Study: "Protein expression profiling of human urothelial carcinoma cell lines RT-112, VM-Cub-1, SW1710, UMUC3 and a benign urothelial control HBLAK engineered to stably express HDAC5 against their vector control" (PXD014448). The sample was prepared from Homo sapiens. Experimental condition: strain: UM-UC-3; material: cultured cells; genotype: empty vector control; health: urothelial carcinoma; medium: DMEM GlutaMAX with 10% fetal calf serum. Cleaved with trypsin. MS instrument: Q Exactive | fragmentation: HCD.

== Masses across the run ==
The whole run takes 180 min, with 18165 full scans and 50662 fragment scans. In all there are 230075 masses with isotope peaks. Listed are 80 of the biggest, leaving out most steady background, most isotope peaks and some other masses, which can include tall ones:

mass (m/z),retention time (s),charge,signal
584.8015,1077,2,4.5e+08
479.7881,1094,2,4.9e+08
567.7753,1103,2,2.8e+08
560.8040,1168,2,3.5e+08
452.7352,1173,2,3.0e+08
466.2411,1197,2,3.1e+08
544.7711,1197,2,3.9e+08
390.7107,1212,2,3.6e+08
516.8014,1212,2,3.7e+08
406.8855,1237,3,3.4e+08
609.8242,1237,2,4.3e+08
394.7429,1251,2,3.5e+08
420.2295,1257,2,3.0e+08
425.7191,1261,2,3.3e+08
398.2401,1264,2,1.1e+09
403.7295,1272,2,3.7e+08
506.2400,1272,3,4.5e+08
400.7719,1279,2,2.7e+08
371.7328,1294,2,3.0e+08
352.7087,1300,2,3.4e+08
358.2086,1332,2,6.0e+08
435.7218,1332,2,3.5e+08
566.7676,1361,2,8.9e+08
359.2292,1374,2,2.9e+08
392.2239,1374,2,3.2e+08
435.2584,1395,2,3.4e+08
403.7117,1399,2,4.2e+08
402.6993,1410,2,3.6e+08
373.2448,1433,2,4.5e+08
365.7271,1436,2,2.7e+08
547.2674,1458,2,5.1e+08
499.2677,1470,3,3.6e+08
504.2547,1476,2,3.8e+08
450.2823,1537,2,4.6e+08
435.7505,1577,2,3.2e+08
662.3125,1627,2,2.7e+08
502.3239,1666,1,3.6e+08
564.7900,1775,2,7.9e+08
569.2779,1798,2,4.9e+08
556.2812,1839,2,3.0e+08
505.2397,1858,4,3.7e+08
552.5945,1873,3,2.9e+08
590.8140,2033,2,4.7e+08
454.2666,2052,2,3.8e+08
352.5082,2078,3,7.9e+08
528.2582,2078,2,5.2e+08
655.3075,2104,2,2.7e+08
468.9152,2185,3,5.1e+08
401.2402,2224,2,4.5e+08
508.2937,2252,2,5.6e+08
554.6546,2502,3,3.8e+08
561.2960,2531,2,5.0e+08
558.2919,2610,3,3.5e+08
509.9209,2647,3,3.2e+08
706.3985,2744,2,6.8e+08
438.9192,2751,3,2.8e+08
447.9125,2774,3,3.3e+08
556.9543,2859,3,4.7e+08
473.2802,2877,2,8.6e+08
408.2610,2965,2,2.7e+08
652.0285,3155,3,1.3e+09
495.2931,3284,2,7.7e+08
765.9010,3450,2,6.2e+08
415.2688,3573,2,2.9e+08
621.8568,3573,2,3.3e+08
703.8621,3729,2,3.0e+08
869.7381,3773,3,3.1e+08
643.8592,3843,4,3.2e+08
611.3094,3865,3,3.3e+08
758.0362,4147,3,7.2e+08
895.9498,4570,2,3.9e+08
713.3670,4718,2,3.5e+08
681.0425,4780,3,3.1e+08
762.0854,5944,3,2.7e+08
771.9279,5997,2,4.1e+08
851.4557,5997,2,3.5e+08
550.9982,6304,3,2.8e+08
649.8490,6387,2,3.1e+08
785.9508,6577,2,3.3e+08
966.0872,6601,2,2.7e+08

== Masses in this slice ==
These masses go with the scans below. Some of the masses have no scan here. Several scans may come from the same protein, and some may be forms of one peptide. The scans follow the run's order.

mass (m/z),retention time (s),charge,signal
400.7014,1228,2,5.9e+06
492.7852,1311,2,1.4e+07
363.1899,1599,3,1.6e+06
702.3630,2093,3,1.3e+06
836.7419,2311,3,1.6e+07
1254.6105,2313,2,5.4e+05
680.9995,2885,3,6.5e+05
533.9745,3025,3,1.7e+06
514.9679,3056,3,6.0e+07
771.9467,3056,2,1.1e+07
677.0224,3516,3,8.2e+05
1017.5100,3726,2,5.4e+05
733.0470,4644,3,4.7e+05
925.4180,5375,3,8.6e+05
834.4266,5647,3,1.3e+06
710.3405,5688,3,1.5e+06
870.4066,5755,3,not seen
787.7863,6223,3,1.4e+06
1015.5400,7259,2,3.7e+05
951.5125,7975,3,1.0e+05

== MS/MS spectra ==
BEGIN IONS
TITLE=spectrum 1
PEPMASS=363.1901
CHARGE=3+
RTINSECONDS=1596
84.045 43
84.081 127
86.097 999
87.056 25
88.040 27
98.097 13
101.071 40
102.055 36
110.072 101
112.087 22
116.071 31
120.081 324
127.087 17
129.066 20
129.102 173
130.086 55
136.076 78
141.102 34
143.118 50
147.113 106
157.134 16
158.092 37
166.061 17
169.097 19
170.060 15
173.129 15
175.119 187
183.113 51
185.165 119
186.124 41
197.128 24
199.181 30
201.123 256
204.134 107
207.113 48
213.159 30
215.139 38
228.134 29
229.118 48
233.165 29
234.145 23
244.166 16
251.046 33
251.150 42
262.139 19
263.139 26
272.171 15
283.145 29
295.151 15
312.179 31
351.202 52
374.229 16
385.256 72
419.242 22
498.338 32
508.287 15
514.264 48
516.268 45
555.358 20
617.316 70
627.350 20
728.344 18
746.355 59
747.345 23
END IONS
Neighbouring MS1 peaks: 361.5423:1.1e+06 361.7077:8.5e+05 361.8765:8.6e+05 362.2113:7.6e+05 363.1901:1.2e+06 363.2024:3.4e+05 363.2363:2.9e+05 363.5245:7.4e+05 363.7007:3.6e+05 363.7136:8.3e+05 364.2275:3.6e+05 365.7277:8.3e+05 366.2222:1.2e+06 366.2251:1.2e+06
Candidates:
* LDIETGFHR: 0.99
Ions assigned:
84.045 imm E-18
86.097 imm L/I
88.040 imm D
102.055 imm E
110.072 imm H
112.087 imm R-17
120.081 imm F
158.092 y1-17
175.119 y1
201.123 a2
229.118 b2
295.151 y2-17
312.179 y2
516.268 y4
617.316 y5
728.344 y6-18
746.355 y6

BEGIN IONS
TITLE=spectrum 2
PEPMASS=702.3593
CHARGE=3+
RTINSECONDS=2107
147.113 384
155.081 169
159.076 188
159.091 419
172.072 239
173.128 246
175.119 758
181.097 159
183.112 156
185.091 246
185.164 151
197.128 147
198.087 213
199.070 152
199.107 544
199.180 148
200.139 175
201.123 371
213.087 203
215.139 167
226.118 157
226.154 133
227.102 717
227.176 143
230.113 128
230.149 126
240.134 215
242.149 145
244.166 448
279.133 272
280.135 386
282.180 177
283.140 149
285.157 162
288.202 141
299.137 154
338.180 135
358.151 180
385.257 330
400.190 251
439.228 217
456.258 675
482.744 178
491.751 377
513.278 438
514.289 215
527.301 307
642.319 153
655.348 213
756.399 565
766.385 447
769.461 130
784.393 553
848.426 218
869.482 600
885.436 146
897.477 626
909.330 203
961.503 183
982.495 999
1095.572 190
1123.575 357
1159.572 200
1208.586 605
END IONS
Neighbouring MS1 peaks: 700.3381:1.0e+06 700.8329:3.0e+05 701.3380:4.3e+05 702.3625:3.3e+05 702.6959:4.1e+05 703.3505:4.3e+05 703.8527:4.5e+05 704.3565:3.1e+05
Candidates:
* RQDLPSSLPEPETQAPPRS: 0.99
Ions assigned:
400.190 b3
439.228 y4-17
456.258 y4
482.744 y9-18^2
491.751 y9^2
513.278 b4
527.301 y5
655.348 y6
756.399 y7
766.385 b7-18
784.393 b7
869.482 a8
885.436 y8
897.477 b8
982.495 y9
1095.572 a10
1123.575 b10
1208.586 y11

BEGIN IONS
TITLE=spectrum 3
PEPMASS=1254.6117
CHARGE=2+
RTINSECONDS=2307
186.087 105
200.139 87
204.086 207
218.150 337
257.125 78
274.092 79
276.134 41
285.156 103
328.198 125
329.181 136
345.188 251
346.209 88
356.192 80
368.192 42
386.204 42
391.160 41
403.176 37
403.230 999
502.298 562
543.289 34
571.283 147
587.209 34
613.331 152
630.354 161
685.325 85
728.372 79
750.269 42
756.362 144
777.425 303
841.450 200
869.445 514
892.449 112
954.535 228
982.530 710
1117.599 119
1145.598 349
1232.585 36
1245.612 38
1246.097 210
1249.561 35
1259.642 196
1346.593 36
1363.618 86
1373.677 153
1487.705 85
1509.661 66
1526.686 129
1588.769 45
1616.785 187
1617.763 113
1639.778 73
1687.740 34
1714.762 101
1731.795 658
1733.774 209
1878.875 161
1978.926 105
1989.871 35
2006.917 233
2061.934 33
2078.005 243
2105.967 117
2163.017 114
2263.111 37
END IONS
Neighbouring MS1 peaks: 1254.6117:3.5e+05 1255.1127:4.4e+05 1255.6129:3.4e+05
Candidates:
* TSRPENAIIYNNNEDFQVGQAK: 0.99
Ions assigned:
186.087 int. NA
200.139 y2-18
218.150 y2
257.125 int. GQA
276.134 int. FQ
285.156 int. QVG
328.198 y3-18
329.181 y3-17
345.188 b3
346.209 y3
356.192 int. VGQA
386.204 y4-17
391.160 int. DFQ
403.230 y4
502.298 y5
543.289 a5
571.283 b5
613.331 y6-17
630.354 y6
685.325 b6
728.372 a7
756.362 b7
777.425 y7
841.450 a8
869.445 b8
892.449 y8
954.535 a9
982.530 b9
1117.599 a10
1145.598 b10
1245.612 precursor-18^2
1246.097 precursor-17^2
1259.642 b11
1346.593 y12-17
1363.618 y12
1373.677 b12
1487.705 b13
1509.661 y13-17
1526.686 y13
1639.778 y14
1714.762 b15-17
1731.795 b15
1878.875 b16
1978.926 a17
1989.871 b17-17
2006.917 b17
2105.967 b18
2163.017 b19

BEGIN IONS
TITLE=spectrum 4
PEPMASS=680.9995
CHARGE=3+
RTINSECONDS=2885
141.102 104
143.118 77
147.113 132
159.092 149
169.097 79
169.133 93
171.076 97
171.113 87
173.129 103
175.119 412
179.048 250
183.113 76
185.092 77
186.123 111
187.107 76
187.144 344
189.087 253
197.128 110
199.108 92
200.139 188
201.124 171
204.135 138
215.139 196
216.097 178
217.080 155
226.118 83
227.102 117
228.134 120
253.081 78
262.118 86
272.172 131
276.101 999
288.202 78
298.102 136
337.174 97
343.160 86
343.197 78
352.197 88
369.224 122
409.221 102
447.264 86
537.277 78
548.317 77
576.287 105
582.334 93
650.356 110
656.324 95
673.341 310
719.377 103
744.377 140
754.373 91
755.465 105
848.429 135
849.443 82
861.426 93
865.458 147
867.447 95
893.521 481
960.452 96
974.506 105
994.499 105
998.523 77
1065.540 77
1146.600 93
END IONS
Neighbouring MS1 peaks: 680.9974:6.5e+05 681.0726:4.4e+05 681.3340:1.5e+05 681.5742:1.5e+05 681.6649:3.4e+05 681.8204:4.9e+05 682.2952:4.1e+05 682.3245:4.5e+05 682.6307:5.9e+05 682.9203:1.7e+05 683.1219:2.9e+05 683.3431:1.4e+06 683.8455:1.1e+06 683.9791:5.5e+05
Candidates:
* SEASLHPVLM[Oxidation]SEAPWNTR: 0.90
Ions assigned:
159.092 imm W
175.119 y1
189.087 a2
217.080 b2
337.174 y5^2
576.287 y4
673.341 y5
744.377 y6
960.452 y8

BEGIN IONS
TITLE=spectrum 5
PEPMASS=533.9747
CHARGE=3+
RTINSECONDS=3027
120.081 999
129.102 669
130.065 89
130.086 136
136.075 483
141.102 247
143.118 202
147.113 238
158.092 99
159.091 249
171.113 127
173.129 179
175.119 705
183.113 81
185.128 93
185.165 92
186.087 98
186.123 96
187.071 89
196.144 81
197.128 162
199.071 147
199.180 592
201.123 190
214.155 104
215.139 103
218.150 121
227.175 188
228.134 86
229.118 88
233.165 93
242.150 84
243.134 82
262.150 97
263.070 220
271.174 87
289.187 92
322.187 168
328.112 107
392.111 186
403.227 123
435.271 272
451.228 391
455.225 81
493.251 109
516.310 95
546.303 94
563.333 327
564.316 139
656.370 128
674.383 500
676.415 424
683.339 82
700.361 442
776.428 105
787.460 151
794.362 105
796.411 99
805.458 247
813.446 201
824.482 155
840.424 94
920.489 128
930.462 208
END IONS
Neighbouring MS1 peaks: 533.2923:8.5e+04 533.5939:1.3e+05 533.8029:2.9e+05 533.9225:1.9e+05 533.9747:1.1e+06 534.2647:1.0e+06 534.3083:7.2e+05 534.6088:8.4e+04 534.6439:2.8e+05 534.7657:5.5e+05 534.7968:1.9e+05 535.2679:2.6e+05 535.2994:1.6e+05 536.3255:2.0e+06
Candidates:
* [Carbamidomethyl]-KQSLGELIGTLNAAK: 0.70
* K[Carbamidomethyl]QSLGELIGTLNAAK: 0.15
The doubt is over which residue is modified.
Ions assigned, assuming the first:
129.102 y1-18
130.086 y1-17
147.113 y1
186.123 b1
201.123 y2-17
218.150 y2
271.174 y3-18
289.187 y3
403.227 y4
516.310 y5
656.370 b12^2
674.383 y7
683.339 b6-17
700.361 b6
787.460 y8
796.411 b7-17
813.446 b7

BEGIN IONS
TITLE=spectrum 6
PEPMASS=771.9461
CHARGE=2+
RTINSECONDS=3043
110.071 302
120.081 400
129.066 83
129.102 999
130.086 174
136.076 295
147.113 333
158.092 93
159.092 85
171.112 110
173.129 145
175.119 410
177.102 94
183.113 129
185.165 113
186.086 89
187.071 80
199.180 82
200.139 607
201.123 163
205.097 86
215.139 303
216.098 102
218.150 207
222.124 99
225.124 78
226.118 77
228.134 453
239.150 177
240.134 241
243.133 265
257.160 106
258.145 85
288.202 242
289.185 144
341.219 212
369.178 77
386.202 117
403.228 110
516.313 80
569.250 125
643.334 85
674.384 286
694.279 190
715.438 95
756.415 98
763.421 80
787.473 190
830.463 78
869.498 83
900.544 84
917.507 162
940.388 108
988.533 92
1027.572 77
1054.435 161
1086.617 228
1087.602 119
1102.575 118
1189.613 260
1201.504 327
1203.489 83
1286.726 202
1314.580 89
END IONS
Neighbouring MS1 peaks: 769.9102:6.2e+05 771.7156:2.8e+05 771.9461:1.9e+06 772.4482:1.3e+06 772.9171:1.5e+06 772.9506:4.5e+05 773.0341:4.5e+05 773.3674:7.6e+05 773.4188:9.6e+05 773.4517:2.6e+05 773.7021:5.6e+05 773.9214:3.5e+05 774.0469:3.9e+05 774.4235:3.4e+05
Candidates:
* KQSLGELIGTLNAAK: 0.99
Ions assigned:
129.102 y1-18
130.086 y1-17
147.113 y1
200.139 y2-18
201.123 y2-17
218.150 y2
239.150 b2-18
240.134 b2-17
257.160 b2
258.145 int. SLG
289.185 y3
386.202 y4-17
403.228 y4
516.313 y5
643.334 b6
674.384 y7
756.415 b7
763.421 precursor-17^2
787.473 y8
869.498 b8
900.544 y9
1027.572 b10
1086.617 y11
1286.726 y13

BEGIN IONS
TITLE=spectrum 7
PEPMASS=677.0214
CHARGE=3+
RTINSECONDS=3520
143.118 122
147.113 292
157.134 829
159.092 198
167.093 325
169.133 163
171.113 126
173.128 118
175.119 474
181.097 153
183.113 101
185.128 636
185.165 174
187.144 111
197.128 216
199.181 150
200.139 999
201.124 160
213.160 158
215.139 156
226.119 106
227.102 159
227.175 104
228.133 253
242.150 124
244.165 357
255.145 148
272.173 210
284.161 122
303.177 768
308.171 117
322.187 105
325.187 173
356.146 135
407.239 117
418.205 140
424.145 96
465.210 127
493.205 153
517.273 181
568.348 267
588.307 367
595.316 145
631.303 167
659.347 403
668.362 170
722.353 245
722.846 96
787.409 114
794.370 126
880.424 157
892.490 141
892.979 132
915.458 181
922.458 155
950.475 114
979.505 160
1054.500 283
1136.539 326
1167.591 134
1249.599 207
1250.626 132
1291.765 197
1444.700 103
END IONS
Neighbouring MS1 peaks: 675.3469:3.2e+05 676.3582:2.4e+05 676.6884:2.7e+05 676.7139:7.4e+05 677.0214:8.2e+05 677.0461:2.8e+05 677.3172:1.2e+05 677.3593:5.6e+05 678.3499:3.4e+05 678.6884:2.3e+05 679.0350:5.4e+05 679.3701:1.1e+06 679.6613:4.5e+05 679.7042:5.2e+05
Candidates: not identified

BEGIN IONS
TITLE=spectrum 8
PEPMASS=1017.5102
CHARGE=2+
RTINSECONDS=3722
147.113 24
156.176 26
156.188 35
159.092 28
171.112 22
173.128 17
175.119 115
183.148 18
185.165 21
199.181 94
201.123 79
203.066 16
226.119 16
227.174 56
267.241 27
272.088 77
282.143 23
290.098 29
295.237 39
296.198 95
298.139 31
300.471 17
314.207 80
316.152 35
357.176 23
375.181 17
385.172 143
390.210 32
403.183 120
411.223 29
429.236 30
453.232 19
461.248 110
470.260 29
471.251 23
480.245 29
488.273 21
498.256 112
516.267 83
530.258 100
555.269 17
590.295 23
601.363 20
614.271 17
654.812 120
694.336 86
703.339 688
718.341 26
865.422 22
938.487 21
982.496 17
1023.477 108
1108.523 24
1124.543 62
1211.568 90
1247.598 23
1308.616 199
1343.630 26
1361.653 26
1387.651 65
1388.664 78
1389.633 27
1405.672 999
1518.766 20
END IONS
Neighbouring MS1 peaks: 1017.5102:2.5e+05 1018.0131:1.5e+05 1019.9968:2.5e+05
Candidates:
* LLSDSLPPSTGTFQEAQSR: 0.99
Ions assigned:
173.128 int. LS-28
175.119 y1
199.181 a2
201.123 int. LS
203.066 int. SD
227.174 b2
272.088 int. SDS-18
282.143 int. PPS
290.098 int. SDS
296.198 b3-18
298.139 int. LSD-18
314.207 b3
316.152 int. LSD
390.210 y3
403.183 int. LSDS
411.223 b4-18
429.236 b4
461.248 y4
488.273 a5
498.256 b5-18
516.267 b5
590.295 y5
654.812 y12^2
694.336 y13-18^2
703.339 y13^2
718.341 y6
865.422 y7
1023.477 y9
1124.543 y10
1211.568 y11
1308.616 y12
1387.651 y13-18
1388.664 y13-17
1405.672 y13
1518.766 y14

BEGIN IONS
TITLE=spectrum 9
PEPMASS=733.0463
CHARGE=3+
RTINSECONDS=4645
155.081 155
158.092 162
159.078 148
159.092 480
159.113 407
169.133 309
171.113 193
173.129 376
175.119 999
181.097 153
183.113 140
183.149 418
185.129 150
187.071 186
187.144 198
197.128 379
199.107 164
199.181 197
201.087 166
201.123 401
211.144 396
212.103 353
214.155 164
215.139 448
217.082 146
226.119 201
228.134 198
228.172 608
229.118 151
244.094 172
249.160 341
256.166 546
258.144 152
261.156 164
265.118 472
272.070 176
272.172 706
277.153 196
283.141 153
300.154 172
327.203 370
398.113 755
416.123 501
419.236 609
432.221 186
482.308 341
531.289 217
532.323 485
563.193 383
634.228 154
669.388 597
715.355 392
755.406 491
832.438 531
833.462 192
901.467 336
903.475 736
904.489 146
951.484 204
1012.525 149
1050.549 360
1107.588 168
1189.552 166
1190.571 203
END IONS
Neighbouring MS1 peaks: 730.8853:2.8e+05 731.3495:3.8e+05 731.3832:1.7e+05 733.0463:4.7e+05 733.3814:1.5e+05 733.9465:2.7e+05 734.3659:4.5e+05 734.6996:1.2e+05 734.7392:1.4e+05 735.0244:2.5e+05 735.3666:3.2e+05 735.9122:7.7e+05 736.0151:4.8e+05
Candidates:
* [Carbamidomethyl]-VVAPTISSPVC[Carbamidomethyl]QEQLVEAGR: 0.40
Ions assigned:
158.092 y1-17
175.119 y1
228.172 a2
256.166 b2
300.154 int. VEA
327.203 b3
432.221 y4
531.289 y5
755.406 y7-17
901.467 y8
1189.552 y10

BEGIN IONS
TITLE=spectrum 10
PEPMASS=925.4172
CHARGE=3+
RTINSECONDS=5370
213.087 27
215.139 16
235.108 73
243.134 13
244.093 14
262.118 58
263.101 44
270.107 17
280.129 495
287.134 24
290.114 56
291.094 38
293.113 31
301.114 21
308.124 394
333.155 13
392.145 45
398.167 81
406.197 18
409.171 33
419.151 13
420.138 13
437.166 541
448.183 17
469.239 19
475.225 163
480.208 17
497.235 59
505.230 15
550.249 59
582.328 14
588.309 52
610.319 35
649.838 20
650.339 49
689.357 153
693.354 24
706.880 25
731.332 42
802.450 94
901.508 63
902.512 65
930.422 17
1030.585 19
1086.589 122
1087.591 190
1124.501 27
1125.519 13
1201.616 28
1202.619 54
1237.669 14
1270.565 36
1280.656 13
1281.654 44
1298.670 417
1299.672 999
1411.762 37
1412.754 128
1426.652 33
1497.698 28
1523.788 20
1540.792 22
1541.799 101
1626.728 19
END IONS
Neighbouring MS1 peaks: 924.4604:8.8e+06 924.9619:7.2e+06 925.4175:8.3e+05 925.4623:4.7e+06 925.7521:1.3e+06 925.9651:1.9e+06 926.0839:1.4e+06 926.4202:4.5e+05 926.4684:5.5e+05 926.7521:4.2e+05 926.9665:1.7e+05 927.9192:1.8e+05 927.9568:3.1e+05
Candidates: no peptide assigned

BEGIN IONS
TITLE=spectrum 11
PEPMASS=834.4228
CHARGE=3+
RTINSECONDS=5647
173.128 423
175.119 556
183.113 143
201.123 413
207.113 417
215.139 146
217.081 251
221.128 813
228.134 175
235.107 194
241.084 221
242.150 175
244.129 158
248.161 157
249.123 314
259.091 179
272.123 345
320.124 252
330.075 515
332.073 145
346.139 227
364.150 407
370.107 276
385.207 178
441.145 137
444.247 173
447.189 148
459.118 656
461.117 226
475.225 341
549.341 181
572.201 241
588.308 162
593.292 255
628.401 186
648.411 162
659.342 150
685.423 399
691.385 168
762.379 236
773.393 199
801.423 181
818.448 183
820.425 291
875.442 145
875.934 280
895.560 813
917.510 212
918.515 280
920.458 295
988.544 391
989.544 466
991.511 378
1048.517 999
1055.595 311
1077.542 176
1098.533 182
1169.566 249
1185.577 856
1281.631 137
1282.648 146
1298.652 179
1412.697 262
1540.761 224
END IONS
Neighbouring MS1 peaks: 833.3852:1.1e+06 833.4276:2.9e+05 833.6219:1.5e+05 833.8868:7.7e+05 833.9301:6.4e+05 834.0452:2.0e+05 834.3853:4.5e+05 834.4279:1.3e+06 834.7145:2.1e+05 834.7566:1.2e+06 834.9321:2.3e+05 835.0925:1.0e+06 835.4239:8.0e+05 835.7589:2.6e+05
Candidates:
* LSFGDTLQVQNIHGAFNALGGADR: 0.99
Ions assigned:
173.128 a2
175.119 y1
183.113 b2-18
201.123 b2
228.134 int. LGG
242.150 int. ALG
320.124 int. FGD
475.225 y5
588.308 y6
593.292 y12^2
659.342 y7
762.379 y15-17^2
773.393 y8
820.425 y16^2
875.442 y17-18^2
875.934 y17-17^2
920.458 y9
991.511 y10
1048.517 y11
1077.542 y21^2
1185.577 y12
1281.631 y13-17
1298.652 y13
1412.697 y14
1540.761 y15

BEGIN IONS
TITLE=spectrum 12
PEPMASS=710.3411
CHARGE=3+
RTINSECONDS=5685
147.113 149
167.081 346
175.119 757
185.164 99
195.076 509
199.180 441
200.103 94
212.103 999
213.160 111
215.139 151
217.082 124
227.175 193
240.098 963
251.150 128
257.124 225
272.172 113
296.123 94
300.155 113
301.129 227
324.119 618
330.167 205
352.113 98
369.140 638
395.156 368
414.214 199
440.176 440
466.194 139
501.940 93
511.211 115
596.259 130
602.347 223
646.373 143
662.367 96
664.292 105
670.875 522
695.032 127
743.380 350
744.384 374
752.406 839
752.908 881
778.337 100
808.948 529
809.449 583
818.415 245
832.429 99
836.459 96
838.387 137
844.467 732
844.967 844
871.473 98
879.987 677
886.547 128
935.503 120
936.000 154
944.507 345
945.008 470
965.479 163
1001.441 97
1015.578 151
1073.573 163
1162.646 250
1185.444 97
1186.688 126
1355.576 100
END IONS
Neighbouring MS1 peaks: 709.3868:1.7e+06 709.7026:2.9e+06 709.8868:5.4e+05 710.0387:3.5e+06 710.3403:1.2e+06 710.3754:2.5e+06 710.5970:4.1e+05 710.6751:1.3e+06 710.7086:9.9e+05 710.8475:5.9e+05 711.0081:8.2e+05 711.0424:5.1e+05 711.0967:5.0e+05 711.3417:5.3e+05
Candidates:
* [Carbamidomethyl]-IC[Carbamidomethyl]HQIEYYFGDFNLPR: 0.20
* IC[Carbamidomethyl]H[Carbamidomethyl]QIEYYFGDFNLPR: 0.15
The doubt is over which residue is modified.
Ions assigned, assuming the first:
175.119 y1
272.172 y2
596.259 b4
646.373 y5
743.380 y6-18
818.415 y7
838.387 b6
965.479 y8
1001.441 b7

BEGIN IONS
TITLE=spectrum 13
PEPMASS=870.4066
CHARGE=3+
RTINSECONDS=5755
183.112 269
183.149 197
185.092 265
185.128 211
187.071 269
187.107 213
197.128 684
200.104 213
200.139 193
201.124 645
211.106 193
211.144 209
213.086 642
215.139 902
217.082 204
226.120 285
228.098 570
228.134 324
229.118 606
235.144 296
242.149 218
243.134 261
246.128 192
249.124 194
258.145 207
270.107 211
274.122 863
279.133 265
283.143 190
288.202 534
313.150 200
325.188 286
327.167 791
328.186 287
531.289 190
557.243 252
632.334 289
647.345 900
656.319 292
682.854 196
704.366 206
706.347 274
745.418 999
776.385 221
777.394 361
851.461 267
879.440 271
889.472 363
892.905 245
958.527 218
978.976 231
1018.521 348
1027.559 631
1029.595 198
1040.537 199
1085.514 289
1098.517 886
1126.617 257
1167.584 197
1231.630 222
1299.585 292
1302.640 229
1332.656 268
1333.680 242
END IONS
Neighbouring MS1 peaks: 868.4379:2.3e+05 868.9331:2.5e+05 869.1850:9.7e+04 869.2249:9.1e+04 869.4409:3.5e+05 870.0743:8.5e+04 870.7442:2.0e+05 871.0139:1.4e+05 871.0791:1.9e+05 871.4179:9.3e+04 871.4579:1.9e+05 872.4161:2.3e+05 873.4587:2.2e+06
Candidates:
* DTAEPKWDEEFEIELEGSQSLR as its M+1 isotope: 0.90
Ions assigned:
217.082 b2
270.107 b3-18
288.202 y2
313.150 b6-17^2
647.345 y6
704.366 y12^2
776.385 y7
777.394 y7 M+1
889.472 y8
1018.521 y9
Probably mixed in: LNEDM[Oxidation]AC[Carbamidomethyl]SVAGITSDANVLTNELR [z=3] - b2 228.134, y4 531.289, y5 632.334, y6 745.418, y8 958.527, y11 1231.630

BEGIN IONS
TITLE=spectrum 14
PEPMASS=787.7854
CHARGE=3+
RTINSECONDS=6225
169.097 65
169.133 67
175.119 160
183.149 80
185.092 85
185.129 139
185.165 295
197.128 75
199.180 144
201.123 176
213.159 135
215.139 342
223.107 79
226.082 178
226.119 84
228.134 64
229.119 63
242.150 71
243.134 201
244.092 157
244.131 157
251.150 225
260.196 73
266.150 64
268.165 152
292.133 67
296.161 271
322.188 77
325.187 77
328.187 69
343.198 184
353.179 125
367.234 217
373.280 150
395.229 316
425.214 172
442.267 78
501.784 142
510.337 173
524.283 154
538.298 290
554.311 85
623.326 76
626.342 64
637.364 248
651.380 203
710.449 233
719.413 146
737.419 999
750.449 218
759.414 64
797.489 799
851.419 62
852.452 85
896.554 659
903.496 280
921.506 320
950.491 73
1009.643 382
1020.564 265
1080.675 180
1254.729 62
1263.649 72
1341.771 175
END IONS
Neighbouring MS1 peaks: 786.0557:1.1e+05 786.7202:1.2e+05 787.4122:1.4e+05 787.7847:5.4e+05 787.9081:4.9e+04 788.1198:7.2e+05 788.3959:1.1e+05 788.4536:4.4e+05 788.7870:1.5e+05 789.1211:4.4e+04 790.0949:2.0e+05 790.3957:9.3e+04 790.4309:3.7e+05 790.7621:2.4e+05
Candidates:
* [Gln->pyro-Glu]-QAIVDKVPSVSSSALVSSLHLLK: 0.99
Ions assigned:
169.133 int. VP-28
185.092 int. PS
185.129 int. AI
185.165 int. IV-28
197.128 int. VP
201.123 int. SL
213.159 int. IV
244.131 int. DK
251.150 int. LH
260.196 y2
268.165 a3
296.161 b3
328.187 int. IVD
343.198 int. VDK
367.234 a4
373.280 y3
395.229 b4
425.214 int. SSLH
442.267 int. VDKV
501.784 b10-18^2
510.337 y4
554.311 b11^2
710.449 y6
719.413 b7-18
737.419 b7
797.489 y7
896.554 y8
903.496 b9-18
921.506 b9
1009.643 y9
1020.564 b10
1080.675 y10
1254.729 y12
1263.649 b13-18
1341.771 y13

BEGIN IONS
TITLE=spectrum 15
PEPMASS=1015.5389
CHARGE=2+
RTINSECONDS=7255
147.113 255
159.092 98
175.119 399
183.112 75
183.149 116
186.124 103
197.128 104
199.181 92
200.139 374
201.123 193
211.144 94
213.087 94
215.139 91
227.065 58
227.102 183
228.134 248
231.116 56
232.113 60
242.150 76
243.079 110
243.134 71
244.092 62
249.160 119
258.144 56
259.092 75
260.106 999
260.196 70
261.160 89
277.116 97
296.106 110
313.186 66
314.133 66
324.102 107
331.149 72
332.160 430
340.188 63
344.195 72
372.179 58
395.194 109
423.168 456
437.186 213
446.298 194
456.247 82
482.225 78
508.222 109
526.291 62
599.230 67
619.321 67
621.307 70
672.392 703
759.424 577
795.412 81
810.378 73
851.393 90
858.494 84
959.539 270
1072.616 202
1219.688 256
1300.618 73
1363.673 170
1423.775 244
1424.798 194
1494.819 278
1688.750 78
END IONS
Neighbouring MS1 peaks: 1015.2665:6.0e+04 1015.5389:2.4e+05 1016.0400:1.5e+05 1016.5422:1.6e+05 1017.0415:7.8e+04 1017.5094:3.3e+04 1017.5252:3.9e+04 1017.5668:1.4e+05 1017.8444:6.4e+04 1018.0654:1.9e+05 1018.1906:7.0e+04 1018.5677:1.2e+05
Candidates:
* VC[Carbamidomethyl]YIAGFFLTVSPESVLK: 0.99
Ions assigned:
147.113 y1
183.112 int. TV-18
197.128 int. LT-18
201.123 int. TV
215.139 int. LT
227.102 int. PE
232.113 a2
242.150 int. IAG
260.106 b2
260.196 y2
261.160 int. FL
296.106 int. C[Carbamidomethyl]Y-28
314.133 int. SPE
324.102 int. C[Carbamidomethyl]Y
423.168 b3
437.186 int. C[Carbamidomethyl]YI
446.298 y4
508.222 int. C[Carbamidomethyl]YIA
672.392 y6
759.424 y7
858.494 y8
959.539 y9
1072.616 y10
1219.688 y11
1423.775 y13
1494.819 y14

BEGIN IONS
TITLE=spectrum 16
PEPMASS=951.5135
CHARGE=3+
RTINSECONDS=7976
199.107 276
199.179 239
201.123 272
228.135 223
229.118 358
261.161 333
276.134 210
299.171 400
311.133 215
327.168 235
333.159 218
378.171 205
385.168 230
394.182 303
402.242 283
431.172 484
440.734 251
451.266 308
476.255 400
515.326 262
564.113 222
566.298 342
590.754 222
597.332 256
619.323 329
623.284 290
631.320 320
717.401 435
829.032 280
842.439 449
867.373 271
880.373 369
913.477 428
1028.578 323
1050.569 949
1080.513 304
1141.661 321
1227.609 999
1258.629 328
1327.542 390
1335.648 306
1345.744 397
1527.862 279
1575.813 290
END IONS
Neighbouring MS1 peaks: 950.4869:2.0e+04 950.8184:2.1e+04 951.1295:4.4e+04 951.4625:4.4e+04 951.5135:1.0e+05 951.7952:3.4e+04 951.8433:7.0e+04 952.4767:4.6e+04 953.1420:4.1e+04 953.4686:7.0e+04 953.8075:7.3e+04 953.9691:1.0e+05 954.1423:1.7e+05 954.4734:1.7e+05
Candidates:
* [Carbamidomethyl]-GHAAPILYAVWAEAGFLAEAELLNLR: 0.30
* GH[Carbamidomethyl]AAPILYAVWAEAGFLAEAELLNLR: 0.05
The doubt is over which residue is modified.
Ions assigned, assuming the first:
276.134 int. AGF
394.182 b4
402.242 y3
440.734 b8^2
476.255 b9^2
515.326 y4
717.401 b7
1028.578 y9
1050.569 b10
1141.661 y10
1345.744 y12

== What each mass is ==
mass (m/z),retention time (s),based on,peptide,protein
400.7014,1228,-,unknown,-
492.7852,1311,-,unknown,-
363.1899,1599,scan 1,LDIETGFHR,SUGT1
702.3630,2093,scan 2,RQDLPSSLPEPETQAPPRS,PPM1F
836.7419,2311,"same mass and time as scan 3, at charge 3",TSRPENAIIYNNNEDFQVGQAK,TKT
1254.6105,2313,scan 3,TSRPENAIIYNNNEDFQVGQAK,TKT
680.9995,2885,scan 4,SEASLHPVLM[Oxidation]SEAPWNTR,ACTL6A
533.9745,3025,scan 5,[Carbamidomethyl]-KQSLGELIGTLNAAK (site uncertain),TPI1
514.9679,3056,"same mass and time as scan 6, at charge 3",KQSLGELIGTLNAAK,TPI1
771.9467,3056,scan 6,KQSLGELIGTLNAAK,TPI1
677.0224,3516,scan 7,unknown,-
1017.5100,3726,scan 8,LLSDSLPPSTGTFQEAQSR,TLN1
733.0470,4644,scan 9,[Carbamidomethyl]-VVAPTISSPVC[Carbamidomethyl]QEQLVEAGR (only a guess),"TLN1, if the peptide is right"
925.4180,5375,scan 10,unknown,-
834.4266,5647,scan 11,LSFGDTLQVQNIHGAFNALGGADR,ERGIC1
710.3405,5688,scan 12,[Carbamidomethyl]-IC[Carbamidomethyl]HQIEYYFGDFNLPR (only a guess),"SSB, if the peptide is right"
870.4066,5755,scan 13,DTAEPKWDEEFEIELEGSQSLR as its M+1 isotope,ABR
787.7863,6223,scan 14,[Gln->pyro-Glu]-QAIVDKVPSVSSSALVSSLHLLK,COPG1
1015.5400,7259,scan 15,VC[Carbamidomethyl]YIAGFFLTVSPESVLK,ADK
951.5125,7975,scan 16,[Carbamidomethyl]-GHAAPILYAVWAEAGFLAEAELLNLR (only a guess),"TKT, if the peptide is right"